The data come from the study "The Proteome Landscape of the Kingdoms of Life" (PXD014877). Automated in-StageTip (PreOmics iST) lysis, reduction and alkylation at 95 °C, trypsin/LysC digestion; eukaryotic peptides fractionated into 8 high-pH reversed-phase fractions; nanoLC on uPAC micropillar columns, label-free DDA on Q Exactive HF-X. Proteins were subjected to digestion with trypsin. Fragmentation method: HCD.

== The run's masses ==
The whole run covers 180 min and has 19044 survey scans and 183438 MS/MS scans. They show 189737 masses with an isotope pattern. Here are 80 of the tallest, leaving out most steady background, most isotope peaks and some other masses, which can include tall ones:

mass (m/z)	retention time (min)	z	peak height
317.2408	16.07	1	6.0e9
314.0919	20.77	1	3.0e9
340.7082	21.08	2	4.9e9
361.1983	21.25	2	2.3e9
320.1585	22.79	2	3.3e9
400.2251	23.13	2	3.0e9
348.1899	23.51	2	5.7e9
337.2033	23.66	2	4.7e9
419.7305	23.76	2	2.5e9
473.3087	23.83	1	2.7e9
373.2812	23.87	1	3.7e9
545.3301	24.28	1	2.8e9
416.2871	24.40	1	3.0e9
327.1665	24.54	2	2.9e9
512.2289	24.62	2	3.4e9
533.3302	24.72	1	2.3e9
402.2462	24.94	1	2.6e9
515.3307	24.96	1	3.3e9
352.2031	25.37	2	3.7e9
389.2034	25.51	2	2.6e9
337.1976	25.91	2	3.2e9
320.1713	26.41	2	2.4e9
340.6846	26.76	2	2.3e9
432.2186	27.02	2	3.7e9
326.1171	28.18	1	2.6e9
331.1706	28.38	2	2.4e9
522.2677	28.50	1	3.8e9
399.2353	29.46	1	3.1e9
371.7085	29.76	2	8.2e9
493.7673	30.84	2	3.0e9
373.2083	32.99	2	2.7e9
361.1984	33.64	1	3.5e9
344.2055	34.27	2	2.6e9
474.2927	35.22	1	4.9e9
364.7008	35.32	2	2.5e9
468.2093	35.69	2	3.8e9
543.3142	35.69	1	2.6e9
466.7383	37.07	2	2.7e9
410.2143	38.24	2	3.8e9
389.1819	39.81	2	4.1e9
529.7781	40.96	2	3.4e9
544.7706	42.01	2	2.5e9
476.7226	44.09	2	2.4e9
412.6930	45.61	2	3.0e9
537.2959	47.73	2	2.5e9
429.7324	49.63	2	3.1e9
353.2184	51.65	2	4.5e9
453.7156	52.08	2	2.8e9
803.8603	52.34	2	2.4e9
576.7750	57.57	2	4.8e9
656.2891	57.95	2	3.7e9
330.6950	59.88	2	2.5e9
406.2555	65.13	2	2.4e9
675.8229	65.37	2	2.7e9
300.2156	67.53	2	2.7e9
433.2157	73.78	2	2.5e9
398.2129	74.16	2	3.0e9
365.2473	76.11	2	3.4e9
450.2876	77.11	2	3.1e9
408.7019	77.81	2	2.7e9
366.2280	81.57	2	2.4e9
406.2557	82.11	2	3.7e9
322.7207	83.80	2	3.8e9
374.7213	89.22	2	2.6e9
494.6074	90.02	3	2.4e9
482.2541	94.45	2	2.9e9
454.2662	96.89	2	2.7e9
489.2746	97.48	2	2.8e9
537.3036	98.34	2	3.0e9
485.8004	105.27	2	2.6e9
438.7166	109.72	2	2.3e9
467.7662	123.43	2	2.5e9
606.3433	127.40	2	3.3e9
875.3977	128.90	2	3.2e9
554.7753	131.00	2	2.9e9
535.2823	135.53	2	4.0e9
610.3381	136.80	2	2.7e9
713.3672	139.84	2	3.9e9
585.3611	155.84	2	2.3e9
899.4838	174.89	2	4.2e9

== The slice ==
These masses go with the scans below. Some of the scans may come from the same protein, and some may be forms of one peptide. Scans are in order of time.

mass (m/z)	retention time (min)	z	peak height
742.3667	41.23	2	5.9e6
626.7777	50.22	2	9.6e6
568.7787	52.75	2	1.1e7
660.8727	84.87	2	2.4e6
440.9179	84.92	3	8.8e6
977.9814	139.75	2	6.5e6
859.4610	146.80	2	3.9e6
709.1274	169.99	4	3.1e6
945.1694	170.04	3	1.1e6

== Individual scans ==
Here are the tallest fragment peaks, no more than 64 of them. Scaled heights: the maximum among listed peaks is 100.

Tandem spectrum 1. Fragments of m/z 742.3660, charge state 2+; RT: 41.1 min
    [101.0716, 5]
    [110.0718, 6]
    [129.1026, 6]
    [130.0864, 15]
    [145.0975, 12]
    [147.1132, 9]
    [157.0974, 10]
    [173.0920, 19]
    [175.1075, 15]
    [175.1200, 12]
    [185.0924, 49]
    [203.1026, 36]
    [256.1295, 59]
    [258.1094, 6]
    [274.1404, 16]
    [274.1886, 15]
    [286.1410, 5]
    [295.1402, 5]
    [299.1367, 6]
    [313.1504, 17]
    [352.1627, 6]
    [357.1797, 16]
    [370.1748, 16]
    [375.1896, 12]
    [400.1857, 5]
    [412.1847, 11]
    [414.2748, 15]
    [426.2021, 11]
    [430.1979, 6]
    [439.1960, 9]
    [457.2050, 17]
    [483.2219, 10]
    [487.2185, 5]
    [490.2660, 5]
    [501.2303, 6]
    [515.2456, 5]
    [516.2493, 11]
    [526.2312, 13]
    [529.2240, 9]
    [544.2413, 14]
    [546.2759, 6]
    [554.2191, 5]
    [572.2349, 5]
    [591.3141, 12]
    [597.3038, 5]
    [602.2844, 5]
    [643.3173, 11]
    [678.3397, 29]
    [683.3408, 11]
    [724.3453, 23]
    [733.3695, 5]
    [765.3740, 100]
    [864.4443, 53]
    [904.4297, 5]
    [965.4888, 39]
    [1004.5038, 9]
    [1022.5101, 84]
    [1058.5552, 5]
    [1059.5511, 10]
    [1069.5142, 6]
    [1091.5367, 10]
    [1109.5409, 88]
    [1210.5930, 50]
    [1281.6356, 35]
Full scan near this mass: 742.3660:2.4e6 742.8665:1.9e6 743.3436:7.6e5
ID: TTATSGTVSSTSEVR
Chance of being right: 99%
From: Protein phosphatase 1 regulatory subunit 12A (PPP1R12A, Q90623)
Labelled peaks: [(145.0975, "internal-TA-CO"), (173.0920, "internal-TA"), (175.1075, "a(2)"), (175.1200, "y(1)"), (185.0924, "b(2)-H2O"), (203.1026, "b(2)"), (256.1295, "b(3)-H2O"), (274.1404, "b(3)"), (274.1886, "y(2)"), (357.1797, "b(4)-H2O"), (375.1896, "b(4)"), (490.2660, "y(4)"), (501.2303, "b(6)-H2O"), (546.2759, "y(11)-H2O++"), (591.3141, "y(5)"), (602.2844, "b(7)-H2O"), (678.3397, "y(6)"), (683.3408, "y(14)-NH3++"), (733.3695, "p-H2O++"), (765.3740, "y(7)"), (864.4443, "y(8)"), (965.4888, "y(9)"), (1004.5038, "y(10)-H2O"), (1022.5101, "y(10)"), (1091.5367, "y(11)-H2O"), (1109.5409, "y(11)"), (1210.5930, "y(12)"), (1281.6356, "y(13)")]

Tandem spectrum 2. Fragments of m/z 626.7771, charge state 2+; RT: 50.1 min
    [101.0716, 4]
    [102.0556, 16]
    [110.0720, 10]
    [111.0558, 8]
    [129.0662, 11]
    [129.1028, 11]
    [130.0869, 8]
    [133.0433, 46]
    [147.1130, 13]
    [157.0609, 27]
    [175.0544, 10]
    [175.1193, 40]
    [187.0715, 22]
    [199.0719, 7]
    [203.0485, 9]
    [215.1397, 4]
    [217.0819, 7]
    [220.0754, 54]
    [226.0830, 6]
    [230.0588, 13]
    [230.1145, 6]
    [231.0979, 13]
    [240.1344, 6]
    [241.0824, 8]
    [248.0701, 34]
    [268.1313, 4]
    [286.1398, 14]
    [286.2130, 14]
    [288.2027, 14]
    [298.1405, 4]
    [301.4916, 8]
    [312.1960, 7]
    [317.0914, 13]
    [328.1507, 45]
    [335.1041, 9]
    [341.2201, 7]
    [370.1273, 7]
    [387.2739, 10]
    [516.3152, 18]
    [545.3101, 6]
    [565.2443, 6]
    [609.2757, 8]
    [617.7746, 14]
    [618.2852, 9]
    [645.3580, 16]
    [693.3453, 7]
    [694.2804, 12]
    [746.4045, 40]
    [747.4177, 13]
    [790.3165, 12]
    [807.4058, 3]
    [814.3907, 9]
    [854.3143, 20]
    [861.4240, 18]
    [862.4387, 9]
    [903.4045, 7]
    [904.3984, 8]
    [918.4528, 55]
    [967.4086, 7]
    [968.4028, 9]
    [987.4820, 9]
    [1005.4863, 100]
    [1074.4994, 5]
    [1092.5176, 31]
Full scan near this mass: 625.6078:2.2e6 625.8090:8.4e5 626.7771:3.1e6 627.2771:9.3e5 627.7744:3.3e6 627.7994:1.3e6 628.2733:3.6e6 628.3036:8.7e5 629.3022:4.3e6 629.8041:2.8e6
ID: C(+57.02)SSGDTEEVLR
Chance of being right: 99%
From: Protein phosphatase 1 regulatory subunit 12A (PPP1R12A, Q90623)
Labelled peaks: [(102.0556, "immonium E"), (133.0433, "a(1)"), (175.1193, "y(1)"), (199.0719, "internal-DT-H2O"), (217.0819, "internal-DT"), (220.0754, "a(2)"), (230.0588, "b(2)-H2O"), (231.0979, "internal-TE"), (248.0701, "b(2)"), (288.2027, "y(2)"), (317.0914, "b(3)-H2O"), (335.1041, "b(3)"), (387.2739, "y(3)"), (516.3152, "y(4)"), (617.7746, "p-H2O++"), (645.3580, "y(5)"), (746.4045, "y(6)"), (861.4240, "y(7)"), (918.4528, "y(8)"), (987.4820, "y(9)-H2O"), (1005.4863, "y(9)"), (1074.4994, "y(10)-H2O"), (1092.5176, "y(10)")]

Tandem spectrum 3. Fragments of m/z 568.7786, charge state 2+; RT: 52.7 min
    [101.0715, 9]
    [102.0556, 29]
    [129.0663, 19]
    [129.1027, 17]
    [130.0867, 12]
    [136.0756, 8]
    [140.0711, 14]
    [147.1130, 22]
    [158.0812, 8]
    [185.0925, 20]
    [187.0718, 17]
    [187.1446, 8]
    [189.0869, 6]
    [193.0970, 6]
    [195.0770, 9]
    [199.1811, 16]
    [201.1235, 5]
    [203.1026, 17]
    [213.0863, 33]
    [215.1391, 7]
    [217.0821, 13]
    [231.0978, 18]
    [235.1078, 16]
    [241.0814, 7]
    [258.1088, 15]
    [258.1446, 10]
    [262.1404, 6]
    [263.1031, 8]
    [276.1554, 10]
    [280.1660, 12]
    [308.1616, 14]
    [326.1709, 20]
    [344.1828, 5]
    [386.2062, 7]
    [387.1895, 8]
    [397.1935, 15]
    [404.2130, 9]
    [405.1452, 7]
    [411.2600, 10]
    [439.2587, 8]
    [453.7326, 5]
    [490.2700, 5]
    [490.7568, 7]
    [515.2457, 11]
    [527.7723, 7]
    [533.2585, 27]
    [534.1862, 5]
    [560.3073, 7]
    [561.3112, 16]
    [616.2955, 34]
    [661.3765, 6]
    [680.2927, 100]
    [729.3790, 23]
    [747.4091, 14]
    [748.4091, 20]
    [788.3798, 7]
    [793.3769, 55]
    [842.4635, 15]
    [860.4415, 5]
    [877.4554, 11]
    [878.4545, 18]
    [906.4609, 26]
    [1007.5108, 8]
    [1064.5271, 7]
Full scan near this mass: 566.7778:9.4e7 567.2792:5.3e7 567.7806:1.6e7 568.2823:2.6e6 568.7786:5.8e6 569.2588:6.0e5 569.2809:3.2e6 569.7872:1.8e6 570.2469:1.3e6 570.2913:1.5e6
ID: ETLIM(+15.99)EQEK
Chance of being right: 99%
From: Protein phosphatase 1 regulatory subunit 12A (PPP1R12A, Q90623)
Labelled peaks: [(101.0715, "immonium Q"), (102.0556, "a(1)"), (129.1027, "y(1)-H2O"), (130.0867, "y(1)-NH3"), (147.1130, "y(1)"), (187.1446, "internal-TL-CO"), (203.1026, "a(2)"), (213.0863, "b(2)-H2O"), (215.1391, "internal-TL"), (231.0978, "b(2)"), (258.1088, "internal-EQ"), (258.1446, "y(2)-H2O"), (276.1554, "y(2)"), (326.1709, "b(3)-H2O"), (344.1828, "b(3)"), (386.2062, "y(3)-H2O"), (387.1895, "y(3)-NH3"), (397.1935, "y(6)++"), (404.2130, "y(3)"), (405.1452, "internal-M(+15.99)EQ"), (439.2587, "b(4)-H2O"), (453.7326, "y(7)++"), (515.2457, "y(4)-H2O"), (533.2585, "y(4)"), (534.1862, "internal-M(+15.99)EQE"), (616.2955, "y(5)-CH4SO"), (680.2927, "y(5)"), (729.3790, "y(6)-CH4SO"), (793.3769, "y(6)"), (842.4635, "y(7)-CH4SO"), (906.4609, "y(7)"), (1007.5108, "y(8)")]

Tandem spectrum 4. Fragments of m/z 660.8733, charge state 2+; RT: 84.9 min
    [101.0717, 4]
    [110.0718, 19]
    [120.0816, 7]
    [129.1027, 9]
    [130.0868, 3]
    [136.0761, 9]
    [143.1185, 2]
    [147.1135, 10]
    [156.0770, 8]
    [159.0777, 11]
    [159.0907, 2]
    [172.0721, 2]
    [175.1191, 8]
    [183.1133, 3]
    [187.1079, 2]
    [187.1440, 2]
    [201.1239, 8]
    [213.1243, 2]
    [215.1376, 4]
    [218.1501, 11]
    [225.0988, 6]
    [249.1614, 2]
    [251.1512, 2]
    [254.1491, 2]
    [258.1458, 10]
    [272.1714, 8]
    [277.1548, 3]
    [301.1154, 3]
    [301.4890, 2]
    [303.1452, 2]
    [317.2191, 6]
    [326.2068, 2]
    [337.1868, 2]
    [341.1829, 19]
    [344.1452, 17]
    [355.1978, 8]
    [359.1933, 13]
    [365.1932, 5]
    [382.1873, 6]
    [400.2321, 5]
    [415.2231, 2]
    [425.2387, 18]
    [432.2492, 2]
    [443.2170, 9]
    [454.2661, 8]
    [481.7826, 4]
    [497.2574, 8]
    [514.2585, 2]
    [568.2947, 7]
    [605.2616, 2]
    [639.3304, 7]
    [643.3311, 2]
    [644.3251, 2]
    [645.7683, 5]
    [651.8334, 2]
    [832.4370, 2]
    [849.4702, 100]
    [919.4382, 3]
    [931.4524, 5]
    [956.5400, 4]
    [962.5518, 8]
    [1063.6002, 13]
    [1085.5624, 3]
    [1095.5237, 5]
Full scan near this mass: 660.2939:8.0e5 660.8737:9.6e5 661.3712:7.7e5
ID: SAVTLPLAAHQGR
Chance of being right: 99%
From: Cytochrome c oxidase assembly factor COX18 (COX18, A0A8V0XPA3)
Labelled peaks: [(101.0717, "immonium Q"), (110.0718, "immonium H"), (159.0777, "b(2)"), (175.1191, "y(1)"), (183.1133, "internal-VT-H2O"), (187.1440, "internal-TL-CO"), (201.1239, "internal-VT"), (215.1376, "internal-TL"), (258.1458, "b(3)"), (341.1829, "b(4)-H2O"), (359.1933, "b(4)"), (425.2387, "y(8)++"), (454.2661, "b(5)-H2O"), (481.7826, "y(9)++"), (497.2574, "y(4)"), (568.2947, "y(5)"), (639.3304, "y(6)"), (832.4370, "y(8)-NH3"), (849.4702, "y(8)"), (962.5518, "y(9)"), (1063.6002, "y(10)")]

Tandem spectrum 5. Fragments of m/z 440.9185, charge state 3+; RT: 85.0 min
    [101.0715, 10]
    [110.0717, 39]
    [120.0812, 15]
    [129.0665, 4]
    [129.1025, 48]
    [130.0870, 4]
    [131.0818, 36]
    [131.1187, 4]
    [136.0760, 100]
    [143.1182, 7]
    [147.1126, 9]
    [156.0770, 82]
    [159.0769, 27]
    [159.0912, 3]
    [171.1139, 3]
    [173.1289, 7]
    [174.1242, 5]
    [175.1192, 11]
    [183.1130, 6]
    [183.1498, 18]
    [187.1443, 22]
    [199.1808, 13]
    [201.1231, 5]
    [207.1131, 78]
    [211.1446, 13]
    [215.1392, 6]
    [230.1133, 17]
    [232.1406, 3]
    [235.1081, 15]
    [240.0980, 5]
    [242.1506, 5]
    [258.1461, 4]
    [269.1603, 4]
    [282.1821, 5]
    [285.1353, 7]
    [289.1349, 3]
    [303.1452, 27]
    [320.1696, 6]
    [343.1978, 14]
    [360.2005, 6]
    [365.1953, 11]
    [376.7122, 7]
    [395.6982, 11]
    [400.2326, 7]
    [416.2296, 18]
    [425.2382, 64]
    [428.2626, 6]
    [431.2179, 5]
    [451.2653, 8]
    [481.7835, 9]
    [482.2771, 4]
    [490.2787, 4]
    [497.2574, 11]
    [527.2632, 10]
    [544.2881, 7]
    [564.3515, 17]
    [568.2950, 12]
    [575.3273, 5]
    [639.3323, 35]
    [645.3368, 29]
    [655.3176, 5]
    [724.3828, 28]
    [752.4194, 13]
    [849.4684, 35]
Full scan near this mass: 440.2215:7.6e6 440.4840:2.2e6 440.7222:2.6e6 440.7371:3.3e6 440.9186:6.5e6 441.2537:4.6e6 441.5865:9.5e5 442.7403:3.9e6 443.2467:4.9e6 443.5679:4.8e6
Same neutral mass as scan 4, in a different charge state and at about the same time. Shared peaks include scan 4's b(3), y(1), y(4), y(5), y(6), y(8), y(8)++ and y(9)++.
ID: SAVTLPLAAHQGR
Chance of being right: 99%
From: Cytochrome c oxidase assembly factor COX18 (COX18, A0A8V0XPA3)
Labelled peaks: [(101.0715, "immonium Q"), (110.0717, "immonium H"), (131.0818, "a(2)"), (159.0769, "b(2)"), (175.1192, "y(1)"), (232.1406, "y(2)"), (258.1461, "b(3)"), (282.1821, "internal-PLA"), (320.1696, "y(6)++"), (360.2005, "y(3)"), (376.7122, "y(7)++"), (425.2382, "y(8)++"), (481.7835, "y(9)++"), (490.2787, "internal-PLAAH"), (497.2574, "y(4)"), (568.2950, "y(5)"), (639.3323, "y(6)"), (752.4194, "y(7)"), (849.4684, "y(8)")]

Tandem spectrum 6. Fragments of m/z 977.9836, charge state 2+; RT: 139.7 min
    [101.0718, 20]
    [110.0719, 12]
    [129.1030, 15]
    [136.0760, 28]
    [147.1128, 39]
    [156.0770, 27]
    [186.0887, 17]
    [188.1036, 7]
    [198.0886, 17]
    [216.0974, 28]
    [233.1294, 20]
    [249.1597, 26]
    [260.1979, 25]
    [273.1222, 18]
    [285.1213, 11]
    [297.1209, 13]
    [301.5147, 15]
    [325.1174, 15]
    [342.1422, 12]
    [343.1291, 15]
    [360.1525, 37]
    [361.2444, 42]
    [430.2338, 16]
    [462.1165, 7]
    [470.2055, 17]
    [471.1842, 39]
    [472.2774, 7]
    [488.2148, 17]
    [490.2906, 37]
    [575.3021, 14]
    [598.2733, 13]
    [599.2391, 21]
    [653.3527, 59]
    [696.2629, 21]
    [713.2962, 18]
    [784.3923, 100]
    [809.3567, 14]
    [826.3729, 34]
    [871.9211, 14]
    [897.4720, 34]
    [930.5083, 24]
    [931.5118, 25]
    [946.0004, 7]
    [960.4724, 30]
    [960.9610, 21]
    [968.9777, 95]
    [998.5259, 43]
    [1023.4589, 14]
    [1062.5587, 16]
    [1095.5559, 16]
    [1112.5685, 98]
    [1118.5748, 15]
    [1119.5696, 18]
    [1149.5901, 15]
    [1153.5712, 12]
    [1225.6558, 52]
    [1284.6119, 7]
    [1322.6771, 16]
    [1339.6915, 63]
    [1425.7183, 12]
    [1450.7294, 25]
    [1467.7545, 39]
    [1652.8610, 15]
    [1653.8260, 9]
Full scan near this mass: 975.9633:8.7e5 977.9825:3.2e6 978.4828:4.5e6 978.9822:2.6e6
ID: QSSGQQNLNTIMYETLK
Chance of being right: 99%
From: DNA-directed RNA polymerase III subunit RPC9 (CRCP, A0A8V1AJW0)
Labelled peaks: [(101.0718, "a(1)"), (129.1030, "y(1)-H2O"), (136.0760, "immonium Y"), (147.1128, "y(1)"), (186.0887, "internal-GQ"), (188.1036, "a(2)"), (198.0886, "b(2)-H2O"), (216.0974, "b(2)"), (260.1979, "y(2)"), (273.1222, "internal-SGQ"), (285.1213, "b(3)-H2O"), (342.1422, "b(4)-H2O"), (343.1291, "b(4)-NH3"), (360.1525, "b(4)"), (361.2444, "y(3)"), (470.2055, "b(5)-H2O"), (471.1842, "b(5)-NH3"), (472.2774, "y(4)-H2O"), (488.2148, "b(5)"), (490.2906, "y(4)"), (599.2391, "b(6)-NH3"), (653.3527, "y(5)"), (713.2962, "b(7)-NH3"), (784.3923, "y(6)"), (826.3729, "b(8)-NH3"), (897.4720, "y(7)"), (968.9777, "p-H2O++"), (998.5259, "y(8)"), (1095.5559, "y(9)-NH3"), (1112.5685, "y(9)"), (1153.5712, "b(11)-H2O"), (1225.6558, "y(10)"), (1284.6119, "b(12)-H2O"), (1322.6771, "y(11)-NH3"), (1339.6915, "y(11)"), (1450.7294, "y(12)-NH3"), (1467.7545, "y(12)"), (1652.8610, "y(14)")]

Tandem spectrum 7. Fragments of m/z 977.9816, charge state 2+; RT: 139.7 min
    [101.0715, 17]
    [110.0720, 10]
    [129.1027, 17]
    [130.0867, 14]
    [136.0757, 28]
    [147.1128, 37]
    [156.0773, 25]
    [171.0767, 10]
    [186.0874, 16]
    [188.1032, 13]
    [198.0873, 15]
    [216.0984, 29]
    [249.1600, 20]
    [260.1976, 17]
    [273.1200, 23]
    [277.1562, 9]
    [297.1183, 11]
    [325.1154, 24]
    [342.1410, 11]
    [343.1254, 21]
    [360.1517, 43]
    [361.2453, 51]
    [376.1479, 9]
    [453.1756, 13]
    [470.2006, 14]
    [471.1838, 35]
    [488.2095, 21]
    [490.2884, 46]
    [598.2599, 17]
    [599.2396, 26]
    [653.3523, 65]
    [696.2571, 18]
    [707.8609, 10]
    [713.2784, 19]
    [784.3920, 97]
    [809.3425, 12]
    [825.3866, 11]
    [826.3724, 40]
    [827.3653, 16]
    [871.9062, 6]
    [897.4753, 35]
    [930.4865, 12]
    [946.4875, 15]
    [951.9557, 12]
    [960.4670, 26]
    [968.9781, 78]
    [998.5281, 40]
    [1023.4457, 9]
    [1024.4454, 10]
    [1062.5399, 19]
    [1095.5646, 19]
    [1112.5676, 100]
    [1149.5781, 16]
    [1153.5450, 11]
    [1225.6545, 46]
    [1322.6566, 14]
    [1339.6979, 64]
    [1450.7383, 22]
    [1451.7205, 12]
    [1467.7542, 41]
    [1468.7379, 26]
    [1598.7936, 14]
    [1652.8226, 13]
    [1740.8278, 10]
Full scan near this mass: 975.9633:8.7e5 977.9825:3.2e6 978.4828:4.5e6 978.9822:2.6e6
Same precursor as scan 6 and at about the same time. The peaks in common include that scan's y(5), y(6), y(7), y(8), y(9), y(10), y(11) and y(12).
ID: QSSGQQNLNTIMYETLK
Chance of being right: 99%
From: DNA-directed RNA polymerase III subunit RPC9 (CRCP, A0A8V1AJW0)
Labelled peaks: [(101.0715, "a(1)"), (129.1027, "y(1)-H2O"), (130.0867, "y(1)-NH3"), (136.0757, "immonium Y"), (147.1128, "y(1)"), (186.0874, "internal-GQ"), (188.1032, "a(2)"), (198.0873, "b(2)-H2O"), (216.0984, "b(2)"), (260.1976, "y(2)"), (273.1200, "internal-SGQ"), (342.1410, "b(4)-H2O"), (343.1254, "b(4)-NH3"), (360.1517, "b(4)"), (361.2453, "y(3)"), (470.2006, "b(5)-H2O"), (471.1838, "b(5)-NH3"), (488.2095, "b(5)"), (490.2884, "y(4)"), (598.2599, "b(6)-H2O"), (599.2396, "b(6)-NH3"), (653.3523, "y(5)"), (784.3920, "y(6)"), (825.3866, "b(8)-H2O"), (826.3724, "b(8)-NH3"), (897.4753, "y(7)"), (968.9781, "p-H2O++"), (998.5281, "y(8)"), (1112.5676, "y(9)"), (1225.6545, "y(10)"), (1339.6979, "y(11)"), (1450.7383, "y(12)-NH3"), (1467.7542, "y(12)"), (1652.8226, "y(14)")]

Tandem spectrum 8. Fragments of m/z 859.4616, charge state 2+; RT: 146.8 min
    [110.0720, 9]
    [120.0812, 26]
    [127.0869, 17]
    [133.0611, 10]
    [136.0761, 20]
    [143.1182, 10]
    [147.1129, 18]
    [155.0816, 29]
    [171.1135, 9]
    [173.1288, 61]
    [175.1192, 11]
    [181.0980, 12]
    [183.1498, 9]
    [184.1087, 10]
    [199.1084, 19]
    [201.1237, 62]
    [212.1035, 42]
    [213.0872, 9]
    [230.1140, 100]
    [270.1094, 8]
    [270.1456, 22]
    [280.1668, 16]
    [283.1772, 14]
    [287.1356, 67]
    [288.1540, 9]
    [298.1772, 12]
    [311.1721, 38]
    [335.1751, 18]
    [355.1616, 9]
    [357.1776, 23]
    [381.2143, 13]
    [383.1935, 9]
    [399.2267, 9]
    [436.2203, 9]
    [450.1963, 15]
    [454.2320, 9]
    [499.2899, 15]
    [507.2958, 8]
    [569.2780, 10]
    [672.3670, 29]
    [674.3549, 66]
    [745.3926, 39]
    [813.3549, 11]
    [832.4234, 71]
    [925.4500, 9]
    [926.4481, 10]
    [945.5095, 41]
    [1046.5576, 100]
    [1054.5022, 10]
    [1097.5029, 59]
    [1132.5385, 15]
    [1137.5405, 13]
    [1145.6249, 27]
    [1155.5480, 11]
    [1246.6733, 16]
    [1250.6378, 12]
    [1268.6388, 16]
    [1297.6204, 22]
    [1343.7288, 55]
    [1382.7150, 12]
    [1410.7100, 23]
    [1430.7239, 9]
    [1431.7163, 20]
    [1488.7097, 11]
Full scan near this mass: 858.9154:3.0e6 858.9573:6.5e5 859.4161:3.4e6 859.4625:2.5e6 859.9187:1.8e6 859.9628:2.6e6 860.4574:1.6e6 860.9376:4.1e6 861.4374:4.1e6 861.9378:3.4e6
ID: SLSSPTVTLSAPLEGMK
Chance of being right: 90%
From: E3 ubiquitin-protein ligase NEDD4-like (A0A1D5PRJ2)
Labelled peaks: [(147.1129, "y(1)"), (171.1135, "internal-PT-CO"), (173.1288, "a(2)"), (181.0980, "internal-PT-H2O"), (199.1084, "internal-PT"), (201.1237, "b(2)"), (270.1456, "b(3)-H2O"), (280.1668, "internal-PTV-H2O"), (288.1540, "b(3)"), (298.1772, "internal-PTV"), (335.1751, "y(3)"), (357.1776, "b(4)-H2O"), (399.2267, "internal-PTVT"), (454.2320, "b(5)-H2O"), (674.3549, "y(6)"), (745.3926, "y(7)"), (832.4234, "y(8)"), (945.5095, "y(9)"), (1046.5576, "y(10)"), (1145.6249, "y(11)"), (1246.6733, "y(12)"), (1343.7288, "y(13)")]

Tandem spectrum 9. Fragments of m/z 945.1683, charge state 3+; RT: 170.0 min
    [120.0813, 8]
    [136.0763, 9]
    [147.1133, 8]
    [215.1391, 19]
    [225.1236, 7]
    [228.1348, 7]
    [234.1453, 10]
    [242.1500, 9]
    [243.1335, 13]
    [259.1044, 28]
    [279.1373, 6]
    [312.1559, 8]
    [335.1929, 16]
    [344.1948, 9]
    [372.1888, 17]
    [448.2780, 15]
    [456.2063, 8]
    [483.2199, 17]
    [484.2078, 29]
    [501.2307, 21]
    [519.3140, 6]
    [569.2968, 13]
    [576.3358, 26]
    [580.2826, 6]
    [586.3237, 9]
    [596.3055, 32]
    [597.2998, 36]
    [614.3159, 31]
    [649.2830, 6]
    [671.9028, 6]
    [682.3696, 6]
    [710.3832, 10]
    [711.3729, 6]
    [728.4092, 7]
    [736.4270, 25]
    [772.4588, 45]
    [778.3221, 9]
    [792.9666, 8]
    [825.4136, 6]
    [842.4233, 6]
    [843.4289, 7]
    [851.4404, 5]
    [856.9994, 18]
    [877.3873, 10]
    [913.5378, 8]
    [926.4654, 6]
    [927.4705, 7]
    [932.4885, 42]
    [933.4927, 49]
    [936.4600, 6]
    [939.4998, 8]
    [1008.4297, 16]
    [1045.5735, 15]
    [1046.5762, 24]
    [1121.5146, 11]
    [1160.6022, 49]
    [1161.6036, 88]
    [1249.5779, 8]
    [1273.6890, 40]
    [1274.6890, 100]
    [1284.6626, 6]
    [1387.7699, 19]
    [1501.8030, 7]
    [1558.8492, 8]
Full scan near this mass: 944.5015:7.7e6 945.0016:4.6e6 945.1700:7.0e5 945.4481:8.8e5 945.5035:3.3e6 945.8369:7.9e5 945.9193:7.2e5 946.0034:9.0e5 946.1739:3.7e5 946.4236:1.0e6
ID: LQLLNHRPVTAVEIQLMVEESEER
Chance of being right: 90%
From: DNA-directed RNA polymerase III subunit RPC9 (CRCP, A0A8V1AJW0)
Labelled peaks: [(225.1236, "b(2)-NH3"), (242.1500, "b(2)"), (649.2830, "y(5)"), (671.9028, "b(12)++"), (736.4270, "b(13)++"), (778.3221, "y(6)"), (792.9666, "b(14)++"), (856.9994, "b(15)++"), (877.3873, "y(7)"), (913.5378, "b(16)++"), (939.4998, "p-NH3+++"), (1008.4297, "y(8)"), (1121.5146, "y(9)"), (1249.5779, "y(10)")]

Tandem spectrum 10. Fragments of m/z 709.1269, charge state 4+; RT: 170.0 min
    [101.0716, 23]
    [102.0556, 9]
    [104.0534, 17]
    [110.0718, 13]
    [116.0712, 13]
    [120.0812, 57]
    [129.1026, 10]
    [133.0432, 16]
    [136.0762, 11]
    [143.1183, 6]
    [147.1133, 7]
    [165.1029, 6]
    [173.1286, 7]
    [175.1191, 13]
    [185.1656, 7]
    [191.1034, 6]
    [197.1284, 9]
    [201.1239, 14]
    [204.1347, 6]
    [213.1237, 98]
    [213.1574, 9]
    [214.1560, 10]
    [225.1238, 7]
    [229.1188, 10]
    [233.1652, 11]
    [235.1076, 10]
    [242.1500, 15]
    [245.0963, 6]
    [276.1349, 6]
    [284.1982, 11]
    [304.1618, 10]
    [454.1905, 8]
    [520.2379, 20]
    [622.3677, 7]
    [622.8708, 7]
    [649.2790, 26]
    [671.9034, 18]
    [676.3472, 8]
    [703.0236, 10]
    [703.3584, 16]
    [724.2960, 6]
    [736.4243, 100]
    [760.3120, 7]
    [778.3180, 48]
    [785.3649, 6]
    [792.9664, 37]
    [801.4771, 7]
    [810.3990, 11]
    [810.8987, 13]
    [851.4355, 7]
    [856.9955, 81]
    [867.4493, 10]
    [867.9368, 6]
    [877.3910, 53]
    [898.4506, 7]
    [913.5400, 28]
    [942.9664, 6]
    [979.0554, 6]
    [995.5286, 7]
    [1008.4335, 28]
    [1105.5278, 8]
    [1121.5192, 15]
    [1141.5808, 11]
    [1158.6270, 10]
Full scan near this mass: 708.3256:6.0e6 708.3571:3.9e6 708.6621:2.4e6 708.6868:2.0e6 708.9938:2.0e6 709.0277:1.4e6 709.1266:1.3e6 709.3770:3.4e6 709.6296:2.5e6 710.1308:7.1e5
Same neutral mass as scan 9, in a different charge state and at about the same time. Shared peaks include that scan's b(14)++, b(15)++, b(16)++, y(5), y(6), y(7), y(8) and y(9).
ID: LQLLNHRPVTAVEIQLMVEESEER
Chance of being right: 99%
From: DNA-directed RNA polymerase III subunit RPC9 (CRCP, A0A8V1AJW0)
Labelled peaks: [(101.0716, "immonium Q"), (102.0556, "immonium E"), (104.0534, "immonium M"), (110.0718, "immonium H"), (173.1286, "internal-VT-CO"), (175.1191, "y(1)"), (197.1284, "internal-PV"), (201.1239, "internal-VT"), (214.1560, "a(2)"), (225.1238, "b(2)-NH3"), (229.1188, "internal-VE"), (242.1500, "b(2)"), (304.1618, "y(2)"), (520.2379, "y(4)"), (622.3677, "b(11)++"), (622.8708, "b(11)++ isotope"), (649.2790, "y(5)"), (671.9034, "b(12)++"), (736.4243, "b(13)++"), (760.3120, "y(6)-H2O"), (778.3180, "y(6)"), (792.9664, "b(14)++"), (856.9955, "b(15)++"), (877.3910, "y(7)"), (913.5400, "b(16)++"), (979.0554, "b(17)++"), (1008.4335, "y(8)"), (1121.5192, "y(9)")]

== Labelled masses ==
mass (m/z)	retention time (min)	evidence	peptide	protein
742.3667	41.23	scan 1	TTATSGTVSSTSEVR	PPP1R12A
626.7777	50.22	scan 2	C(+57.02)SSGDTEEVLR	PPP1R12A
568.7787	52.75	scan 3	ETLIM(+15.99)EQEK	PPP1R12A
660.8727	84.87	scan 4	SAVTLPLAAHQGR	COX18
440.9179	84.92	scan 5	SAVTLPLAAHQGR	COX18
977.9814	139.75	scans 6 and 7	QSSGQQNLNTIMYETLK	CRCP
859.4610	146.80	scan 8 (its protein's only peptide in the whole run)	SLSSPTVTLSAPLEGMK	E3 ubiquitin-protein ligase NEDD4-like (A0A1D5PRJ2) (rests on one peptide)
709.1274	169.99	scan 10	LQLLNHRPVTAVEIQLMVEESEER	CRCP
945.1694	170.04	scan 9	LQLLNHRPVTAVEIQLMVEESEER	CRCP

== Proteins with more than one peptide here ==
- Scans 1, 2 and 3: 3 peptides of Protein phosphatase 1 regulatory subunit 12A (PPP1R12A, Q90623). These scans cover residues 48-58, 321-329 and 648-662 of its 1004 residues.
- Scans 6, 7, 9 and 10: 2 peptides of DNA-directed RNA polymerase III subunit RPC9 (CRCP, A0A8V1AJW0). These scans cover residues 102-118 and 151-174 of its 212 residues.